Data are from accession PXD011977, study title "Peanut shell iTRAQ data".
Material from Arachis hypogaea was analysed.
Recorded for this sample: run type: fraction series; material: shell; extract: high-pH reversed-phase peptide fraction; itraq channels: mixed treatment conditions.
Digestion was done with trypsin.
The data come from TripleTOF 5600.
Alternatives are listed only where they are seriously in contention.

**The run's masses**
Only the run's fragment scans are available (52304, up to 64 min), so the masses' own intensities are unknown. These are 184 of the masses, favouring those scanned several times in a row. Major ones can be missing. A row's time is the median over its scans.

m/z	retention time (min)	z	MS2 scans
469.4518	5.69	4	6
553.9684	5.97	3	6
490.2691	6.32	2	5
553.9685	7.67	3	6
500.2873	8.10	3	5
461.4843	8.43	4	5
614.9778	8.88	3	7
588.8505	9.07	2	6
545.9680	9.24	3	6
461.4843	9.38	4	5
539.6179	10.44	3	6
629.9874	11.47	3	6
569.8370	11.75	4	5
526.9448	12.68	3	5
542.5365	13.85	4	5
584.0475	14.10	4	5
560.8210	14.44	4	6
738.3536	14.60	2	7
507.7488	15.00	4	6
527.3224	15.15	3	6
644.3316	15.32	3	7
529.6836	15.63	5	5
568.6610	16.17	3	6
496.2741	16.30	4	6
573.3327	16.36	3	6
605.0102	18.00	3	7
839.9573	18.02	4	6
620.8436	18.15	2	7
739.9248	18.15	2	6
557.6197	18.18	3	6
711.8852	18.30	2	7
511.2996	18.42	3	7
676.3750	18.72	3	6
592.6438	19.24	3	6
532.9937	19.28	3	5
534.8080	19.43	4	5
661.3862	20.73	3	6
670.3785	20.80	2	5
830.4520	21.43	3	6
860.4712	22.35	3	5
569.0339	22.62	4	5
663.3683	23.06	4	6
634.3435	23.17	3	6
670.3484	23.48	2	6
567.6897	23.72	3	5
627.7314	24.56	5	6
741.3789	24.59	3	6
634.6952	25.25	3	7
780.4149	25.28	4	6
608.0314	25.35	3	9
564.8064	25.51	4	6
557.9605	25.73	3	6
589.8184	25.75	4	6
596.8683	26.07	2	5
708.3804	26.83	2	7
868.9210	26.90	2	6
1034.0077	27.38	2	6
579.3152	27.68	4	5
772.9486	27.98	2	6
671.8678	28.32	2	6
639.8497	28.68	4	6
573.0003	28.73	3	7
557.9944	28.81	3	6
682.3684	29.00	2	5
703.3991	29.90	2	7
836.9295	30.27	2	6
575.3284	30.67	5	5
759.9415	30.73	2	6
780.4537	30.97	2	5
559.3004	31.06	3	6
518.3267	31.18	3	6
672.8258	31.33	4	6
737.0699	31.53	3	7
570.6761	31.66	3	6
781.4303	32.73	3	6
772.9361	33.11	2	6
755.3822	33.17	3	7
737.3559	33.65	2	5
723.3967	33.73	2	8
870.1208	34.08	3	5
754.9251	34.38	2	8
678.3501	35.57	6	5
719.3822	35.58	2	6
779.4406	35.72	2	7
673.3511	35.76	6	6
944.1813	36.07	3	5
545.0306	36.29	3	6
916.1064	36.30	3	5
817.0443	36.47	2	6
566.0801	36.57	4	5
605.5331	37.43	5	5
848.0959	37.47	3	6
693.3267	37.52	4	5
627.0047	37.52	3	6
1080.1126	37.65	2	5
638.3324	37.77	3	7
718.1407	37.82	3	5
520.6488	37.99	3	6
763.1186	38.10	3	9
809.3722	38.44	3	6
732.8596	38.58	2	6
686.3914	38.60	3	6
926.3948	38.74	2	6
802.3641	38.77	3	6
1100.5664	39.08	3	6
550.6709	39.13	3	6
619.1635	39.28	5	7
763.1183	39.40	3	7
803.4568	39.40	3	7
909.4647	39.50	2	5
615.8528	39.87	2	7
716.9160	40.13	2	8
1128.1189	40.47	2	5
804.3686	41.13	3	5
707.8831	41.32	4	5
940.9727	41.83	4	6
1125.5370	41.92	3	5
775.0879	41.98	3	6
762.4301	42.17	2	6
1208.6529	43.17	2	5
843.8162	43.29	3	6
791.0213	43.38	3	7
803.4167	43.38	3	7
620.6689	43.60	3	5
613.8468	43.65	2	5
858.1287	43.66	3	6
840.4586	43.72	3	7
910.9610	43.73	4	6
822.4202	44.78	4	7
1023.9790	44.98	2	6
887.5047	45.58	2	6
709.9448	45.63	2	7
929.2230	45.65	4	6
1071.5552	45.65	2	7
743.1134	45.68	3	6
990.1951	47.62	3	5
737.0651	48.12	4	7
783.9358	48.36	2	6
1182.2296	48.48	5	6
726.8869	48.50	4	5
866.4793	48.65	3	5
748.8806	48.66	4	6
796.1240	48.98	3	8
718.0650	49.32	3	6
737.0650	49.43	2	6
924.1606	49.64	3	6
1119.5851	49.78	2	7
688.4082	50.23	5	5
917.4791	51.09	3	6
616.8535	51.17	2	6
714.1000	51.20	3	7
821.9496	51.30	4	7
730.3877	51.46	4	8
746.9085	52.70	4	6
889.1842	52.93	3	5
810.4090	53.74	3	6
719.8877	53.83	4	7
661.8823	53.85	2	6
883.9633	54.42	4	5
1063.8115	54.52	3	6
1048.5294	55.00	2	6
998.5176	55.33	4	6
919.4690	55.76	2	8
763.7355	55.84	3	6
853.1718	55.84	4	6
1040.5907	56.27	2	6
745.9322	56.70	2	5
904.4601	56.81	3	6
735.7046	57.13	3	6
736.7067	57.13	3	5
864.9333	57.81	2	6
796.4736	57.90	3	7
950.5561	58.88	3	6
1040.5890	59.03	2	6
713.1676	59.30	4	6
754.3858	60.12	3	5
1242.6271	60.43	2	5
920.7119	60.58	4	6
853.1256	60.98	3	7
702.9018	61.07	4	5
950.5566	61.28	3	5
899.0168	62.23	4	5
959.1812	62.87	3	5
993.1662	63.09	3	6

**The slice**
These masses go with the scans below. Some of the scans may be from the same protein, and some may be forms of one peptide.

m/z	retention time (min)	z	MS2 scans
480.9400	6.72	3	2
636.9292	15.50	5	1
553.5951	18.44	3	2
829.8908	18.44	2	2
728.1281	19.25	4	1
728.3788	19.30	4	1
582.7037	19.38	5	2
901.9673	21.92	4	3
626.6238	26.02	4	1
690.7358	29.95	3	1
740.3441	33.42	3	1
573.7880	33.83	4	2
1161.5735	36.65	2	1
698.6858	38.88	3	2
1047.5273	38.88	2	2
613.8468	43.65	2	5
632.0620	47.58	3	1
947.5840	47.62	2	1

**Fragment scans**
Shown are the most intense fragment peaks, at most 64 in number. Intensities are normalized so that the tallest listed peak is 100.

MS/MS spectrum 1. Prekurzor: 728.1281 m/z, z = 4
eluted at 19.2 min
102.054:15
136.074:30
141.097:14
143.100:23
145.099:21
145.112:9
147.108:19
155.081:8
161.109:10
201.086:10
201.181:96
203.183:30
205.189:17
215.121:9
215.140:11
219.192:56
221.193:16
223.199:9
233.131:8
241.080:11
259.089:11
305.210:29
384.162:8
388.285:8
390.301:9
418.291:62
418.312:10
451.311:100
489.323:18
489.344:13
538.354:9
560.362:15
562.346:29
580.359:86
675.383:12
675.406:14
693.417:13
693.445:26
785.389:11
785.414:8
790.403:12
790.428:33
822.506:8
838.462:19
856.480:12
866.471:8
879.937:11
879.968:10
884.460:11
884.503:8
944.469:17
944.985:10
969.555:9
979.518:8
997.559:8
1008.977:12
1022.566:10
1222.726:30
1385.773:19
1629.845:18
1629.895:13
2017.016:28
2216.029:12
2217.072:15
Ions assigned: 451.311 y1, 580.359 y2, 418.291 b1, 790.428 b5, 136.074 Y immonium, 1222.726 b6, 305.210 tag ion, 562.346 y2-H2O, 2017.016 b12, 693.445 y3, 1385.773 b7, 1629.845 b9, 944.469 b11²⁺, 2217.072 b14, 102.054 E immonium, 560.362 b3, 675.406 b4, 489.344 b2, 1008.977 b12²⁺, 879.968 b10²⁺, 1022.566 y6, 201.086 int. EA, 390.301 a1
Proposed peptide: [+304.2054]-LAADDK[+304.2054]YEDEEEAELEK[+304.2054]
Reliability: 99%
Protein: Chalcone-flavonone isomerase family protein (Chi, G3LT02)

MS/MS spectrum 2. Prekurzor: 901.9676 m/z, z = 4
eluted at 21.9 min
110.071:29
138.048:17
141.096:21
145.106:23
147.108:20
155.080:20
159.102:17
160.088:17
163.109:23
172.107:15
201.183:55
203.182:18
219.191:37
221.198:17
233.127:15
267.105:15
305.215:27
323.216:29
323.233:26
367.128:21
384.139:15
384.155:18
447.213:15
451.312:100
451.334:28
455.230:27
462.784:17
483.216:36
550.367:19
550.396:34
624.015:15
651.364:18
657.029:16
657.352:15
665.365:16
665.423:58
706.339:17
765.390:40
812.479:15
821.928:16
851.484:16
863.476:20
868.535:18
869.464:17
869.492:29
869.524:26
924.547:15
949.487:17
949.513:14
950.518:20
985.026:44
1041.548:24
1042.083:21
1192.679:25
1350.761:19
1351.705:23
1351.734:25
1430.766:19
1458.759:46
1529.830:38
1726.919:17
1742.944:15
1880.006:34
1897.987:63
Ions assigned: 451.312 y1, 665.423 y3, 550.396 y2, 110.071 H immonium, 305.215 tag ion, 1351.705 y8, 1042.083 y12²⁺, 863.476 b5, 657.352 y11³⁺
Proposed peptide: [+304.2054]-TQDTLAEGC[+57.0215]QLIDK[+304.2054]AWESFHDVK[+304.2054] selected as M+1
Reliability: 25%
Other contenders: [+304.2054]-TQDTLAEGC[+57.0215]Q[+0.9840]LIDK[+304.2054]AWESFHDVK[+304.2054], probability 15%
Deamidation and a 13C precursor both add about 1 Da.
Protein: Succinate dehydrogenase [ubiquinone] flavoprotein subunit, mitochondrial (Ahy_Scaffold1g106774, A0A444WS55), if the peptide is right

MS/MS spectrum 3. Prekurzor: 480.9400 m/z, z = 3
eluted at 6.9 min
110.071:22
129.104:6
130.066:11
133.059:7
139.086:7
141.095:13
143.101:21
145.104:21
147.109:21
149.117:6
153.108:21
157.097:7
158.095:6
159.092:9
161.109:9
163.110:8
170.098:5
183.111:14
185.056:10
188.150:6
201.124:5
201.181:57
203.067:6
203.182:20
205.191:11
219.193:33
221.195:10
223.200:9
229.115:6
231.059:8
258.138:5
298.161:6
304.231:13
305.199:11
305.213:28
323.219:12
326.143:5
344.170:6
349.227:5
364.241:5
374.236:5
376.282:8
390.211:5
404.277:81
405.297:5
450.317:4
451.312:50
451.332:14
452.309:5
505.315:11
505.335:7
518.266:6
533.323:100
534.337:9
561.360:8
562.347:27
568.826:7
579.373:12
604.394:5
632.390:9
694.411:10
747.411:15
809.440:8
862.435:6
Ions assigned: 533.323 b2, 404.277 b1, 451.312 y1, 305.213 tag ion, 562.347 y2-NH3, 747.411 b4, 579.373 y2, 694.411 y3, 632.390 b3, 561.360 y2-H2O, 809.440 y4, 376.282 a1, 505.335 a2, 862.435 b5, 604.394 a3
Proposed peptide: [+304.2054]-VEVDDQK[+304.2054]
Reliability: 99%
Protein: SHSP domain-containing protein (Ahy_B07g088599, A0A444YEY7)

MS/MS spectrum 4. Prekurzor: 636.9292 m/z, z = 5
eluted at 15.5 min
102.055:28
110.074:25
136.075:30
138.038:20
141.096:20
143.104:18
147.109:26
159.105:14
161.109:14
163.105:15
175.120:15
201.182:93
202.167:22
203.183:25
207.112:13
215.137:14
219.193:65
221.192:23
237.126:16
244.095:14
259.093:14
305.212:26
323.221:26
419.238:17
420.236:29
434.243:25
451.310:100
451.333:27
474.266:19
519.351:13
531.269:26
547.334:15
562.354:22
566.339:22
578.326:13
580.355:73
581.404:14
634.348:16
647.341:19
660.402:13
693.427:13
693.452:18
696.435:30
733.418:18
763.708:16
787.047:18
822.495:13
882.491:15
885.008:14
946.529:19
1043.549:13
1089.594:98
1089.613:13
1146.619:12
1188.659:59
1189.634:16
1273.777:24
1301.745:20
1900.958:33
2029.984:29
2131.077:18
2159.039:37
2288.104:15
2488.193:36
Compared with scan 1, this peptide measures about 271.13 Da heavier. The peaks in common include scan 1's y1, y2 and y3. Moved by the same mass: scan 1's b4 to 946.529 (b6 here), b9 to 1900.958 (b11 here), b12 to 2288.104 (b14 here), b14 to 2488.193 (b16 here).
Ions assigned: 451.310 y1, 580.355 y2, 2159.039 b13, 2488.193 b16, 1900.958 b11, 136.075 Y immonium, 420.236 b1, 2029.984 b12, 102.055 E immonium, 531.269 b7²⁺, 305.212 tag ion, 562.354 y2-H2O, 946.529 b6, 787.047 b15³⁺, 693.452 y3, 2288.104 b14, 822.495 y4, 1043.549 b7-H2O
Proposed peptide: [+304.2054]-DRLAADDK[+304.2054]YEDEEEAELEK[+304.2054]
Reliability: 99%
Protein: Chalcone-flavonone isomerase family protein (Chi, G3LT02)

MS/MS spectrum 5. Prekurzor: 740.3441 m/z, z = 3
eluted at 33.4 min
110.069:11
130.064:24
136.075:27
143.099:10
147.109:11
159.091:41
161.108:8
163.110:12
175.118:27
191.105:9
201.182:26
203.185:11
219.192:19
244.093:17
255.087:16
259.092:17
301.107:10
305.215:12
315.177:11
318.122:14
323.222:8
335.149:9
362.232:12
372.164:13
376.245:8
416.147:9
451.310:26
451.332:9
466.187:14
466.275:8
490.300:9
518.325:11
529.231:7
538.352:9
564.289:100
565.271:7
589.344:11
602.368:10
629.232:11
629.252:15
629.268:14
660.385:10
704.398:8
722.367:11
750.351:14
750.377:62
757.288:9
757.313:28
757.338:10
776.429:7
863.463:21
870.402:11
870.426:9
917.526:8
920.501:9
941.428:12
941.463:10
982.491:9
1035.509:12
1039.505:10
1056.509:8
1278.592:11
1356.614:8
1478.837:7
Ions assigned: 564.289 b3, 750.377 b4, 159.091 W immonium, 757.313 y5, 136.075 Y immonium, 175.118 y1, 863.463 b5, 244.093 int. DQ, 629.252 y4, 466.187 y3, 318.122 y2-NH3, 941.428 y7, 362.232 b1, 1035.509 b7, 305.215 tag ion, 1278.592 b9, 870.402 y6, 335.149 y2
Proposed peptide: [+304.2054]-GSDWLGDQDAIQYMC[+57.0215]R
Reliability: 99%
Protein: Succinate dehydrogenase [ubiquinone] flavoprotein subunit, mitochondrial (Ahy_Scaffold1g106774, A0A444WS55)

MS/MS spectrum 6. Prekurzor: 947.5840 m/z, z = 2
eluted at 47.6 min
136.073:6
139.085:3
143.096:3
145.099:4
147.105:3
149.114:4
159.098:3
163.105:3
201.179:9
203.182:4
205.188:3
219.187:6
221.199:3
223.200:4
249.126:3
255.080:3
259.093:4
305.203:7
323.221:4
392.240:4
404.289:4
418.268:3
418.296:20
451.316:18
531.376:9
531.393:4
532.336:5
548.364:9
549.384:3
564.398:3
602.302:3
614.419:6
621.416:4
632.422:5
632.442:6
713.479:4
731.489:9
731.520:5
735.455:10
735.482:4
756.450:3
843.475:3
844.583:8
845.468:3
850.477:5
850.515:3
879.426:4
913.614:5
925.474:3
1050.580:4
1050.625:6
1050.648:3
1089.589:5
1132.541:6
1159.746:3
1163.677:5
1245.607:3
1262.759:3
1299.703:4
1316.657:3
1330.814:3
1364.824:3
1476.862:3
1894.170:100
Ions assigned: 1894.170 prec, 418.296 b1, 451.316 y1, 735.455 y5, 531.376 b2, 731.489 b4, 844.583 b5, 614.419 b3-H2O, 1050.625 y8, 1163.677 y9, 913.614 b6-H2O, 632.422 b3, 850.477 y6, 621.416 y3, 713.479 b4-H2O, 1330.814 b11, 1159.746 b8, 1476.862 y12, 564.398 y2, 1262.759 y10
Proposed peptide: [+304.2054]-LLTVLSIDGGGIK[+304.2054]
Reliability: 90%
Protein: Patatin (Ahy_Scaffold1g107416, A0A444WVN5)

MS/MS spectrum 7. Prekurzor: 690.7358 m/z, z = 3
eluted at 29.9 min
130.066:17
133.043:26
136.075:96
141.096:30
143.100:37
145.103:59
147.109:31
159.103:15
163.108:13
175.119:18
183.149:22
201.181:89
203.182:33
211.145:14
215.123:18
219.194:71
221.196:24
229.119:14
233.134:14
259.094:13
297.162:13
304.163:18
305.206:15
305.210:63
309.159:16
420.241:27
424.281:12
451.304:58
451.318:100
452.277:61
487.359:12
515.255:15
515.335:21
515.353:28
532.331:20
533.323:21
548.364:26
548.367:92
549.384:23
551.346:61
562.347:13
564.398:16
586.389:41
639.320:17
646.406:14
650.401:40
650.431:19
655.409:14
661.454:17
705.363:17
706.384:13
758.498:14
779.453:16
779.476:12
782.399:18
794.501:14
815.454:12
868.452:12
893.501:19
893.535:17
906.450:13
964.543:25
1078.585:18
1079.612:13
Ions assigned: 451.318 y1, 305.210 tag ion, 452.277 b1, 551.346 b2, 964.543 b6, 893.501 b5, 1078.585 b7, 779.453 b4, 564.398 y2, 794.501 y4, 424.281 a1
Proposed peptide: [+304.2054]-FVVENANVVETIK[+304.2054]
Reliability: 99%
Protein: Chalcone-flavonone isomerase family protein (Chi, G3LT02)

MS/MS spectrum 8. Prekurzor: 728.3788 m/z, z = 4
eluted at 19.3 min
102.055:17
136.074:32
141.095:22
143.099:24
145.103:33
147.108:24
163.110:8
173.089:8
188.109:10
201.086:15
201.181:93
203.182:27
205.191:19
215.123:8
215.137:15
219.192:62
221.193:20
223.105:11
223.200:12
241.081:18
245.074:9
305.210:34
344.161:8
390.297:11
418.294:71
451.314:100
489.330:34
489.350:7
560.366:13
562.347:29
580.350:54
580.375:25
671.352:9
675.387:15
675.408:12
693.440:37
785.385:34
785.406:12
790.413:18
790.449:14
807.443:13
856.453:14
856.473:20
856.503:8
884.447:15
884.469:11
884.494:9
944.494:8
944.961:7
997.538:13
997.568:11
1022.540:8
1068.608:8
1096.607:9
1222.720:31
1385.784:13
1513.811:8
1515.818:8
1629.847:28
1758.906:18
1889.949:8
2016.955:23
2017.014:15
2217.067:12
Ions assigned: 451.314 y1, 418.294 b1, 580.350 y2, 693.440 y3, 489.330 b2, 305.210 tag ion, 136.074 Y immonium, 1222.720 b6, 562.347 y2-H2O, 1629.847 b9, 2016.955 b12, 790.413 b5, 1758.906 b10, 102.055 E immonium, 560.366 b3, 1385.784 b7, 675.408 b4, 2217.067 b14, 390.297 a1
Proposed peptide: [+304.2054]-LAADDK[+304.2054]YEDEEEAELEK[+304.2054] selected as M+1
Reliability: 99%
Protein: Chalcone-flavonone isomerase family protein (Chi, G3LT02)

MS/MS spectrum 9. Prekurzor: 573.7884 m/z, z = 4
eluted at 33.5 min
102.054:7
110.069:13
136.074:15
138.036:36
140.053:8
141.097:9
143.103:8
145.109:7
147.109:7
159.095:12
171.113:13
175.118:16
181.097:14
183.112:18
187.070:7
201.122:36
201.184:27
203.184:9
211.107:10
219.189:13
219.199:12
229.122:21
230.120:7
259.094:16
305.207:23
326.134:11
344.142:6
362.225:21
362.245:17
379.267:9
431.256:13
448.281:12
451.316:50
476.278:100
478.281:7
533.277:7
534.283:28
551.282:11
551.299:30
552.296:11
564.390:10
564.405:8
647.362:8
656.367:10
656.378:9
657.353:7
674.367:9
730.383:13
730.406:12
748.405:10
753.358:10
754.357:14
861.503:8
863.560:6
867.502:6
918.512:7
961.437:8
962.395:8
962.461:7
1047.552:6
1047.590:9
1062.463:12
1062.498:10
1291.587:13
Ions assigned: none
Proposed peptide: no peptide assigned

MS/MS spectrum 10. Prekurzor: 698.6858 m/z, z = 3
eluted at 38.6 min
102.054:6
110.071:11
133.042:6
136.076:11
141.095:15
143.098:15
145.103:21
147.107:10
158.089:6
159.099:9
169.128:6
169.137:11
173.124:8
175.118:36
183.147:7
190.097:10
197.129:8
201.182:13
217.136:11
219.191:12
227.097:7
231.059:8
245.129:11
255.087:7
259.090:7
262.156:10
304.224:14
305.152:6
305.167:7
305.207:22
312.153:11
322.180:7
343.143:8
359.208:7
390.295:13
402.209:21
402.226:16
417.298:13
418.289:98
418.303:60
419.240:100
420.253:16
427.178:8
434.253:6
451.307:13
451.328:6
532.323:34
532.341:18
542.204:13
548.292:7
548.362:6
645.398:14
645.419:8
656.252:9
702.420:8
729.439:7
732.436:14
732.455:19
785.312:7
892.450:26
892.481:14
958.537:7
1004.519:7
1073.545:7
Ions assigned: 419.240 y3, 418.303 b1, 175.118 y1, 532.323 y4, 402.209 y3-NH3, 732.436 y6, 892.481 y7, 645.398 y5, 390.295 a1, 312.153 int. PVD, 656.252 int. PVDDDN, 305.167 y2-NH3, 729.439 b4, 1073.545 b7, 102.054 E immonium, 133.042 C(cam) immonium
Proposed peptide: [+304.2054]-LPVDDDNEC[+57.0215]SLLPFR
Reliability: 99%
Protein: allantoinase (Ahy_B10g101038, A0A444WYF6)

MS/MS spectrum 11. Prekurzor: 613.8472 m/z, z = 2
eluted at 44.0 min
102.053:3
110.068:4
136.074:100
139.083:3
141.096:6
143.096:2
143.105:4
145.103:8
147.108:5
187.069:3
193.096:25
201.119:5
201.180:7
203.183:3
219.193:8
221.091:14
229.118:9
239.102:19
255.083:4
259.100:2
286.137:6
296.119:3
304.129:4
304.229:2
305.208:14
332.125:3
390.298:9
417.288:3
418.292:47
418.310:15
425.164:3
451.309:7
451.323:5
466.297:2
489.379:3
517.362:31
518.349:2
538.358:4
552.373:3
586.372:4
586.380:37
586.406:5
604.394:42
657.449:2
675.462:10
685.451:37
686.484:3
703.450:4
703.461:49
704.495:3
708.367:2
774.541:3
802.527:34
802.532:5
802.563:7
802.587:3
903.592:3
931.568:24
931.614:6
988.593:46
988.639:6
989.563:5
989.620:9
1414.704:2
Ions assigned: 136.074 Y immonium, 703.461 b4, 418.292 b1, 988.593 b7, 604.394 b3, 685.451 b4-H2O, 586.380 b3-H2O, 517.362 b2, 931.568 b6, 239.102 y2, 221.091 y2-H2O, 675.462 a4, 390.298 a1, 229.118 int. VE, 286.137 int. VEG, 802.532 b5, 425.164 y4, 296.119 y3, 187.069 int. EG, 102.053 E immonium
Proposed peptide: [+304.2054]-IVSVVEGYG
Reliability: 99%
Protein: allantoinase (Ahy_B10g101038, A0A444WYF6)

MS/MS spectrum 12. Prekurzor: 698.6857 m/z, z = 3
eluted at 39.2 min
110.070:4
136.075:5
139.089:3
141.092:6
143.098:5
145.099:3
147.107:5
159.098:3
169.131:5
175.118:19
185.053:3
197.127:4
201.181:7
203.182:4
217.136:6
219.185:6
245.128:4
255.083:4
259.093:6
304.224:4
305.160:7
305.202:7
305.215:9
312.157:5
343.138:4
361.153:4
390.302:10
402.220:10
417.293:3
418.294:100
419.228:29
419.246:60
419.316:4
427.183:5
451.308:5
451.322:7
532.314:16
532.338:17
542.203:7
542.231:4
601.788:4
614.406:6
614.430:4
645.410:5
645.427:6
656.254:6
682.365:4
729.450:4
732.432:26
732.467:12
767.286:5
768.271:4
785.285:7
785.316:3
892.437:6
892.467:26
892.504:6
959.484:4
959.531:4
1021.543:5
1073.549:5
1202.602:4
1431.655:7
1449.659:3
Same precursor as scan 10. Recurring here: scan 10's b4, b7, y1, y3, y4, y5, y6 and y7.
Ions assigned: 418.294 b1, 419.246 y3, 732.432 y6, 892.467 y7, 175.118 y1, 532.314 y4, 390.302 a1, 402.220 y3-NH3, 305.160 y2-NH3, 1431.655 b10-H2O, 656.254 int. PVDDDN, 614.406 b3, 645.410 y5, 1073.549 b7, 427.183 int. PVDD, 729.450 b4, 1202.602 b8, 361.153 int. C[+57.0215]SL, 197.127 int. PV, 245.128 int. PF, 959.484 b6, 1449.659 b10
Proposed peptide: [+304.2054]-LPVDDDNEC[+57.0215]SLLPFR
Reliability: 99%
Protein: allantoinase (Ahy_B10g101038, A0A444WYF6)

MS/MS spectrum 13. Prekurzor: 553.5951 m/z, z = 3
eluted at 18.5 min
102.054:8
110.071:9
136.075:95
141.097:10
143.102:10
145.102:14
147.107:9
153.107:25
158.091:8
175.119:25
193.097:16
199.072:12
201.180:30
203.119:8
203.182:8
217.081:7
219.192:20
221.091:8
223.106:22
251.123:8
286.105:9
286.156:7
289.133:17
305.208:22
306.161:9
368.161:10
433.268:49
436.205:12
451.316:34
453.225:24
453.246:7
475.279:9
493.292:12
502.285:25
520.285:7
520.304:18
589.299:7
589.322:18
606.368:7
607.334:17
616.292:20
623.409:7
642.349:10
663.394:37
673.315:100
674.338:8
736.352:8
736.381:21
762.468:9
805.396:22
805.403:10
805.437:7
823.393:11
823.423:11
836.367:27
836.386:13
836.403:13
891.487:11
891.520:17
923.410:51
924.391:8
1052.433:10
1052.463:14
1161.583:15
Ions assigned: 673.315 y5, 136.075 Y immonium, 923.410 y7, 433.268 b1, 836.367 y6, 502.285 b2-H2O, 175.119 y1, 453.225 y3, 805.396 b5-H2O, 736.381 b4, 616.292 y4, 589.322 b3-H2O, 520.304 b2, 289.133 y2-NH3, 607.334 b3, 193.097 int. YG-CO, 1052.463 y8, 199.072 int. SE-H2O, 436.205 y3-NH3, 823.423 b5, 368.161 int. GYF, 306.161 y2, 158.091 y1-NH3, 102.054 E immonium, 221.091 int. YG, 217.081 int. SE
Proposed peptide: [+304.2054]-QSSESYGYFMR
Reliability: 99%
Protein: SHSP domain-containing protein (Ahy_B07g088599, A0A444YEY7)

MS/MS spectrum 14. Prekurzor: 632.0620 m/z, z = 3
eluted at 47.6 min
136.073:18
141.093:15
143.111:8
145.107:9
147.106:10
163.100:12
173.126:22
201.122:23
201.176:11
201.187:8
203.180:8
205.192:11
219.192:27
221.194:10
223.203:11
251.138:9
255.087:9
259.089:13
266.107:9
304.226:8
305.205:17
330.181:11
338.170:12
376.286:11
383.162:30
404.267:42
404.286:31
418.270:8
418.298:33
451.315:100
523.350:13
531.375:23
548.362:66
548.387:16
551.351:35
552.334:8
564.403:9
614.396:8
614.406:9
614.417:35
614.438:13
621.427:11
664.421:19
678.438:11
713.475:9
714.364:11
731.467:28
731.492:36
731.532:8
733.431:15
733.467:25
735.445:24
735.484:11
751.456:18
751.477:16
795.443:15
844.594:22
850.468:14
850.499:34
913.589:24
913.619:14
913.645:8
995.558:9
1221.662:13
Same neutral mass as scan 6, in a different charge state and at about the same time. Recurring here: that scan's b1, b2, b4, b5, y1, y2 and y3.
Ions assigned: 451.315 y1, 731.492 b4, 614.417 b3-H2O, 850.499 y6, 418.298 b1, 913.589 b6-H2O, 531.375 b2, 844.594 b5, 621.427 y3, 678.438 y4, 713.475 b4-H2O, 564.403 y2
Proposed peptide: [+304.2054]-LLTVLSIDGGGIK[+304.2054]
Reliability: 99%
Protein: Patatin (Ahy_Scaffold1g107416, A0A444WVN5)

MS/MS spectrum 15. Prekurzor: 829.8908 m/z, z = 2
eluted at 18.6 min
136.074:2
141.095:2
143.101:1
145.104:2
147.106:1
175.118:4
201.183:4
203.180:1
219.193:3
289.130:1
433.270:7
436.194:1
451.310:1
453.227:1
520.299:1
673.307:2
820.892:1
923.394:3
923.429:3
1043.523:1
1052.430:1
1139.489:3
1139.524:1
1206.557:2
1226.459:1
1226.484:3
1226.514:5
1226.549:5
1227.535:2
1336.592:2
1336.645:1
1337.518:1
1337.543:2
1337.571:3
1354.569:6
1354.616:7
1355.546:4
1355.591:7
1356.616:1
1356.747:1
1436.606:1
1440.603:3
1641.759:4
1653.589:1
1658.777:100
Same neutral mass as scan 13, in a different charge state and at about the same time. The peaks in common include scan 13's b1, b2, y1, y3, y5 and y7.
Ions assigned: 1658.777 prec, 433.270 b1, 1226.514 y10, 175.118 y1, 923.394 y7, 1139.489 y9, 673.307 y5, 1206.557 b8, 136.074 Y immonium, 1336.592 b9-NH3, 289.130 y2-NH3, 1052.430 y8, 520.299 b2, 436.194 y3-NH3, 820.892 prec-H2O²⁺, 453.227 y3
Proposed peptide: [+304.2054]-QSSESYGYFMR
Reliability: 99%
Protein: SHSP domain-containing protein (Ahy_B07g088599, A0A444YEY7)

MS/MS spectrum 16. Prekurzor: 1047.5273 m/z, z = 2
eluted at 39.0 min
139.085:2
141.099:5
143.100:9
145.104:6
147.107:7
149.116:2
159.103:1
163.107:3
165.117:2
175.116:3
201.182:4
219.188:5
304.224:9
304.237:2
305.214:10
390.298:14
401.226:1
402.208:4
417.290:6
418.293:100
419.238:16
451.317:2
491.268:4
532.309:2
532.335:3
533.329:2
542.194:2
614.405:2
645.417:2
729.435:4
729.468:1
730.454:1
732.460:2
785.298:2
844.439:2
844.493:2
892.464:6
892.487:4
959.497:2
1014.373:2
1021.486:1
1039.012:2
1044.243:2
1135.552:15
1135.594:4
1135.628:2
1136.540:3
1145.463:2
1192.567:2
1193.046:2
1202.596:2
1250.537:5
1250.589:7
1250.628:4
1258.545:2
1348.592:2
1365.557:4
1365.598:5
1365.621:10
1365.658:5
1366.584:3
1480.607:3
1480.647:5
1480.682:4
The same neutral mass as scan 10, in a different charge state and at about the same time. Recurring here: that scan's b1, b4, y1, y3, y4 and y7.
Ions assigned: 418.293 b1, 419.238 y3, 1135.552 y9, 390.298 a1, 305.214 tag ion, 1365.621 y11, 1250.589 y10, 892.464 y7, 1480.647 y12, 729.435 b4, 402.208 y3-NH3, 532.335 y4, 175.116 y1, 1202.596 b8, 959.497 b6, 645.417 y5, 1348.592 y11-NH3, 1039.012 prec-NH3²⁺, 401.226 y3-H2O
Proposed peptide: [+304.2054]-LPVDDDNEC[+57.0215]SLLPFR
Reliability: 99%
Protein: allantoinase (Ahy_B10g101038, A0A444WYF6)

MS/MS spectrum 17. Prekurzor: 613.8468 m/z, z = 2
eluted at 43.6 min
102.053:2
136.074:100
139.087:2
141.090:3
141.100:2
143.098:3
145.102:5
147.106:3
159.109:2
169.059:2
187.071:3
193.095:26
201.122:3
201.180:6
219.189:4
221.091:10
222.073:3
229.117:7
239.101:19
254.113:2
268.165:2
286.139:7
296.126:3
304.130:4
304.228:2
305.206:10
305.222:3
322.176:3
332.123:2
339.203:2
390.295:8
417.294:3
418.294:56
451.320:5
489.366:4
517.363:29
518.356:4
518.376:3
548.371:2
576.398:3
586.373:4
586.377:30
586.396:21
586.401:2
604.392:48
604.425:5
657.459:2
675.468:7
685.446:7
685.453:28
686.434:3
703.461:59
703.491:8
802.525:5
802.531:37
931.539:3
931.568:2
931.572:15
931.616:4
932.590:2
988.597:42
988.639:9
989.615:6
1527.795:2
The same precursor as scan 11 and at about the same time. Shared peaks include that scan's b2, b3, b4, b5, b6, b7, y2 and y3.
Ions assigned: 136.074 Y immonium, 703.461 b4, 418.294 b1, 604.392 b3, 988.597 b7, 802.531 b5, 517.363 b2, 685.453 b4-H2O, 239.101 y2, 931.572 b6, 221.091 y2-H2O, 390.295 a1, 286.139 int. VEG, 229.117 int. VE, 675.468 a4, 489.366 a2, 201.122 int. VE-CO, 296.126 y3, 576.398 a3, 187.071 int. EG, 102.053 E immonium, 169.059 int. EG-H2O
Proposed peptide: [+304.2054]-IVSVVEGYG
Reliability: 99%
Protein: allantoinase (Ahy_B10g101038, A0A444WYF6)

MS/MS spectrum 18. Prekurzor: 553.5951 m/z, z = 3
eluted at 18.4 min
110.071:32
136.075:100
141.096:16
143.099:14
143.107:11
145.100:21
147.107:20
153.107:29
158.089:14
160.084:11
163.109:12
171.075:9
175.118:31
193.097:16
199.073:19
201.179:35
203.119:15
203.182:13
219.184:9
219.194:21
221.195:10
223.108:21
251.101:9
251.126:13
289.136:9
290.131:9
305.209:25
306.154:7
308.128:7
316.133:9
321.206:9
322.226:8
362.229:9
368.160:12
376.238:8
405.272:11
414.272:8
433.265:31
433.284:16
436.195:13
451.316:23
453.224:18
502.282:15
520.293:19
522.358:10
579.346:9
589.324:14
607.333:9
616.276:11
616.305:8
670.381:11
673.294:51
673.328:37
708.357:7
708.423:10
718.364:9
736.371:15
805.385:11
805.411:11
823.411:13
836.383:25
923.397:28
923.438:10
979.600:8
Same precursor as scan 13 and at about the same time. The peaks in common include scan 13's b3, b4, b5, y1, y2, y3, y6 and y7.
Ions assigned: 136.075 Y immonium, 673.294 y5, 433.265 b1, 175.118 y1, 923.397 y7, 305.209 tag ion, 836.383 y6, 520.293 b2, 453.224 y3, 736.371 b4, 502.282 b2-H2O, 158.089 y1-NH3, 589.324 b3-H2O, 436.195 y3-NH3, 823.411 b5, 368.160 int. GYF, 616.276 y4, 805.411 b5-H2O, 405.272 a1, 289.136 y2-NH3, 607.333 b3, 579.346 a3, 718.364 b4-H2O, 306.154 y2
Proposed peptide: [+304.2054]-QSSESYGYFMR
Reliability: 99%
Protein: SHSP domain-containing protein (Ahy_B07g088599, A0A444YEY7)

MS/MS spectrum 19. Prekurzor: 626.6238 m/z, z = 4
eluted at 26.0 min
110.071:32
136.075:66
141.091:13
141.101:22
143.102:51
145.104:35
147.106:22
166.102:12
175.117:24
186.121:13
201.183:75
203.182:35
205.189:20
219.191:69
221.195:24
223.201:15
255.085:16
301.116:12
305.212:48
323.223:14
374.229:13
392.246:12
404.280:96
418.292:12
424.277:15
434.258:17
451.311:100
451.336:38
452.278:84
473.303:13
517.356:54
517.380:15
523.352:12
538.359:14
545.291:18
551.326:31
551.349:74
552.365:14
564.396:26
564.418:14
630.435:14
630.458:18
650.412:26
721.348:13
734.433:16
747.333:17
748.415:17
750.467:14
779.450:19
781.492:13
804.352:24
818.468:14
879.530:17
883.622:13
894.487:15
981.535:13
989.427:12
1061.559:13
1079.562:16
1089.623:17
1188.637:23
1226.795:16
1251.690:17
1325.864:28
Compared with scan 7, the neutral mass is about 433.28 Da heavier. Recurring here: that scan's b1, b2, b4 and y1.
Ions assigned: 451.311 y1, 452.278 b1, 551.349 b2, 305.212 tag ion, 1325.864 y6, 650.412 b3, 779.450 b4, 1226.795 y5, 1079.562 b7, 894.487 b5, 883.622 y2, 1061.559 b7-H2O, 523.352 a2
Proposed peptide: [+304.2054]-FVVEN[+0.9840]ANVVETIK[+304.2054]K[+304.2054]
Reliability: 95%
Other contenders: [+304.2054]-FVVENAN[+0.9840]VVETIK[+304.2054]K[+304.2054], probability 5%
The peaks do not settle the modification site.
Protein: Chalcone-flavonone isomerase family protein (Chi, G3LT02)

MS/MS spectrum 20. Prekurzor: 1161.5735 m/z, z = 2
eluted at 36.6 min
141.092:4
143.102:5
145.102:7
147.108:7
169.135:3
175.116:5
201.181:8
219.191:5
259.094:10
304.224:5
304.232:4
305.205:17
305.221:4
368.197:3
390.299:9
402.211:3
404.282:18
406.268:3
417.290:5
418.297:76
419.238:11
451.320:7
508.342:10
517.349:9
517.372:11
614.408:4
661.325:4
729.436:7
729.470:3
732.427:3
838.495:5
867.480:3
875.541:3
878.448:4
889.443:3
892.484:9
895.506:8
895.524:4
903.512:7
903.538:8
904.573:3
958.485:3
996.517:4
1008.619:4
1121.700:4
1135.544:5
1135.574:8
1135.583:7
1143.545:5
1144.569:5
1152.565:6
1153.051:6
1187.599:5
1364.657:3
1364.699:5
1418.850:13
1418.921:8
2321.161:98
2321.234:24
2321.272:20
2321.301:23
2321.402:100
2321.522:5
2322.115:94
Ions assigned: 2322.115 prec, 418.297 b1, 419.238 y3, 892.484 y7, 390.299 a1, 729.436 b4, 1153.051 prec-NH3²⁺, 1152.565 prec-H2O²⁺, 175.116 y1, 1135.544 y9, 1187.599 b8, 614.408 b3, 732.427 y6, 402.211 y3-NH3
Proposed peptide: [+304.2054]-LPVDNDNDNEC[+57.0215]SLLPFR
Reliability: 99%
Protein: a variant or close relative of allantoinase (Ahy_B10g101038, A0A444WYF6)

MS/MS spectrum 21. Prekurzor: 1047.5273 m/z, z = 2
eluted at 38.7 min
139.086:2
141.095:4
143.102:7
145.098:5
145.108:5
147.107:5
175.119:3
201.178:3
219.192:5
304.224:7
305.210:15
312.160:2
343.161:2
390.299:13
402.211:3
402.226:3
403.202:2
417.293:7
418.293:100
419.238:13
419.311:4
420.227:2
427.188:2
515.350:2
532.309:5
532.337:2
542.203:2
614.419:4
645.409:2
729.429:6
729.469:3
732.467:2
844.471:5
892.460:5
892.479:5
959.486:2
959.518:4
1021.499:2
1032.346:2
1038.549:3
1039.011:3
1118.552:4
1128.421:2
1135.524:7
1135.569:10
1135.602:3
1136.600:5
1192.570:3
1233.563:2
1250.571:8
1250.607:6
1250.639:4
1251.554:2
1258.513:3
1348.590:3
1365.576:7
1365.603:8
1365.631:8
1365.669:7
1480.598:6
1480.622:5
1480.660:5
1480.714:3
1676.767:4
The same precursor as scan 16 and at about the same time. Recurring here: that scan's y1, y3, y5, y7, y9, y10, y11 and y12.
Ions assigned: 418.293 b1, 305.210 tag ion, 390.299 a1, 419.238 y3, 1135.569 y9, 1365.603 y11, 1250.571 y10, 1480.622 y12, 844.471 b5, 892.479 y7, 614.419 b3, 1118.552 y9-NH3, 1676.767 y14, 175.119 y1, 1348.590 y11-NH3, 1039.011 prec-NH3²⁺, 402.211 y3-NH3, 959.486 b6, 1021.499 y8, 645.409 y5, 515.350 b2, 1233.563 y10-NH3
Proposed peptide: [+304.2054]-LPVDDDNEC[+57.0215]SLLPFR
Reliability: 99%
Protein: allantoinase (Ahy_B10g101038, A0A444WYF6)

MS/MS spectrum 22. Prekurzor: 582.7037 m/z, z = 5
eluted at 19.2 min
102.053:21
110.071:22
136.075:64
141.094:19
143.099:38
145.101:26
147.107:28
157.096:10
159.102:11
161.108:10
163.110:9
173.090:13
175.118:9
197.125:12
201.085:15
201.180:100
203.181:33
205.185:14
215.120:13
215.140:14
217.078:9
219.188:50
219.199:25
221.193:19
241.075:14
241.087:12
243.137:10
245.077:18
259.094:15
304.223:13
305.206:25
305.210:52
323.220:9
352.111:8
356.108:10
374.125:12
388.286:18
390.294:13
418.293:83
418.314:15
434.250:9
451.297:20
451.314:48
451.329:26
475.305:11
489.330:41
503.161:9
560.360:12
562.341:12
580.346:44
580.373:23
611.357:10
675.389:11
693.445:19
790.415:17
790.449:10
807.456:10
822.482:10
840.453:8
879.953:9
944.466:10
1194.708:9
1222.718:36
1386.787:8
Same neutral mass as scan 1, at another charge and at about the same time. Shared peaks include that scan's b3, b5, b6, b10²⁺, b11²⁺, y1, y2 and y3.
Ions assigned: 418.293 b1, 136.075 Y immonium, 305.210 tag ion, 451.314 y1, 580.346 y2, 489.330 b2, 1222.718 b6, 102.053 E immonium, 693.445 y3, 790.415 b5, 390.294 a1, 560.360 b3, 562.341 y2-H2O, 675.389 b4, 944.466 b11²⁺, 822.482 y4, 503.161 int. EDEE, 879.953 b10²⁺
Proposed peptide: [+304.2054]-LAADDK[+304.2054]YEDEEEAELEK[+304.2054]
Reliability: 99%
Protein: Chalcone-flavonone isomerase family protein (Chi, G3LT02)

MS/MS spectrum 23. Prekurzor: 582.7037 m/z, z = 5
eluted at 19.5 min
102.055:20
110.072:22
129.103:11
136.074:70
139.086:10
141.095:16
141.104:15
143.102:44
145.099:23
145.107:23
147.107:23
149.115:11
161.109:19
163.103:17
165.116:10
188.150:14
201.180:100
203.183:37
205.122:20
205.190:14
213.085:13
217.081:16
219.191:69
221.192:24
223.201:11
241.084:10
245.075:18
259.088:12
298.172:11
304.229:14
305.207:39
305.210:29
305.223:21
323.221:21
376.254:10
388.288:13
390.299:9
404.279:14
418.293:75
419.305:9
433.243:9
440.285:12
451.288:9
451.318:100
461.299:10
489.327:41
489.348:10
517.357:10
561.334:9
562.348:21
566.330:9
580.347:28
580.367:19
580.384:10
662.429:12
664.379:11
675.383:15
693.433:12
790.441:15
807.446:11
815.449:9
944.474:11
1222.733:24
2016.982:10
Same precursor as scan 22 and at about the same time. Shared peaks include scan 22's b1, b2, b6, b11²⁺, y1 and y3.
Ions assigned: 451.318 y1, 418.293 b1, 136.074 Y immonium, 489.327 b2, 305.210 tag ion, 1222.733 b6, 562.348 y2-H2O, 102.055 E immonium, 580.367 y2, 693.433 y3, 944.474 b11²⁺, 2016.982 b12, 390.299 a1
Proposed peptide: [+304.2054]-LAADDK[+304.2054]YEDEEEAELEK[+304.2054]
Reliability: 99%
Protein: Chalcone-flavonone isomerase family protein (Chi, G3LT02)

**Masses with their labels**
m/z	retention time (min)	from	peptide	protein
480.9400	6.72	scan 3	[+304.2054]-VEVDDQK[+304.2054]	SHSP domain-containing protein (A0A444YEY7)
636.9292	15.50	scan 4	[+304.2054]-DRLAADDK[+304.2054]YEDEEEAELEK[+304.2054]	Chi
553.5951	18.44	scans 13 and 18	[+304.2054]-QSSESYGYFMR	SHSP domain-containing protein (A0A444YEY7)
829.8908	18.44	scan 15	[+304.2054]-QSSESYGYFMR	SHSP domain-containing protein (A0A444YEY7)
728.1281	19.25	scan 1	[+304.2054]-LAADDK[+304.2054]YEDEEEAELEK[+304.2054]	Chi
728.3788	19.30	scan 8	[+304.2054]-LAADDK[+304.2054]YEDEEEAELEK[+304.2054] selected as M+1	Chi
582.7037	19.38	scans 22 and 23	[+304.2054]-LAADDK[+304.2054]YEDEEEAELEK[+304.2054]	Chi
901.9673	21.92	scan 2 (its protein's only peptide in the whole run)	[+304.2054]-TQDTLAEGC[+57.0215]QLIDK[+304.2054]AWESFHDVK[+304.2054] selected as M+1 (only a guess)	Succinate dehydrogenase [ubiquinone] flavoprotein subunit, mitochondrial (A0A444WS55), if the peptide is right (rests on one peptide)
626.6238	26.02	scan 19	[+304.2054]-FVVEN[+0.9840]ANVVETIK[+304.2054]K[+304.2054] (site uncertain)	Chi
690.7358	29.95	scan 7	[+304.2054]-FVVENANVVETIK[+304.2054]	Chi
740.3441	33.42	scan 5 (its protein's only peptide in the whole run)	[+304.2054]-GSDWLGDQDAIQYMC[+57.0215]R	Succinate dehydrogenase [ubiquinone] flavoprotein subunit, mitochondrial (A0A444WS55) (rests on one peptide)
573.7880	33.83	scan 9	no label	-
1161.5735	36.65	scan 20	[+304.2054]-LPVDNDNDNEC[+57.0215]SLLPFR	a variant or close relative of allantoinase (A0A444WYF6)
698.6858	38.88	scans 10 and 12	[+304.2054]-LPVDDDNEC[+57.0215]SLLPFR	allantoinase (A0A444WYF6)
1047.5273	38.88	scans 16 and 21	[+304.2054]-LPVDDDNEC[+57.0215]SLLPFR	allantoinase (A0A444WYF6)
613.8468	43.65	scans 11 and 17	[+304.2054]-IVSVVEGYG	allantoinase (A0A444WYF6)
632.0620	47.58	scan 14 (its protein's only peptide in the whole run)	[+304.2054]-LLTVLSIDGGGIK[+304.2054]	Patatin (A0A444WVN5) (rests on one peptide)
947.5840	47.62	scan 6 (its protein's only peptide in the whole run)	[+304.2054]-LLTVLSIDGGGIK[+304.2054]	Patatin (A0A444WVN5) (rests on one peptide)

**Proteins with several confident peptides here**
- Scans 1, 4, 7, 8, 19, 22 and 23: 4 peptides of Chalcone-flavonone isomerase family protein (Chi, G3LT02). These scans cover residues 110-128 and 169-182 of its 209 residues.
- Scans 3, 13, 15 and 18: 2 peptides of SHSP domain-containing protein (Ahy_B07g088599, A0A444YEY7). These scans cover residues 53-63 and 196-202 of its 268 residues.
- Scans 10, 11, 12, 16, 17, 20 and 21: 3 peptides of allantoinase (Ahy_B10g101038, A0A444WYF6) or of its close relatives.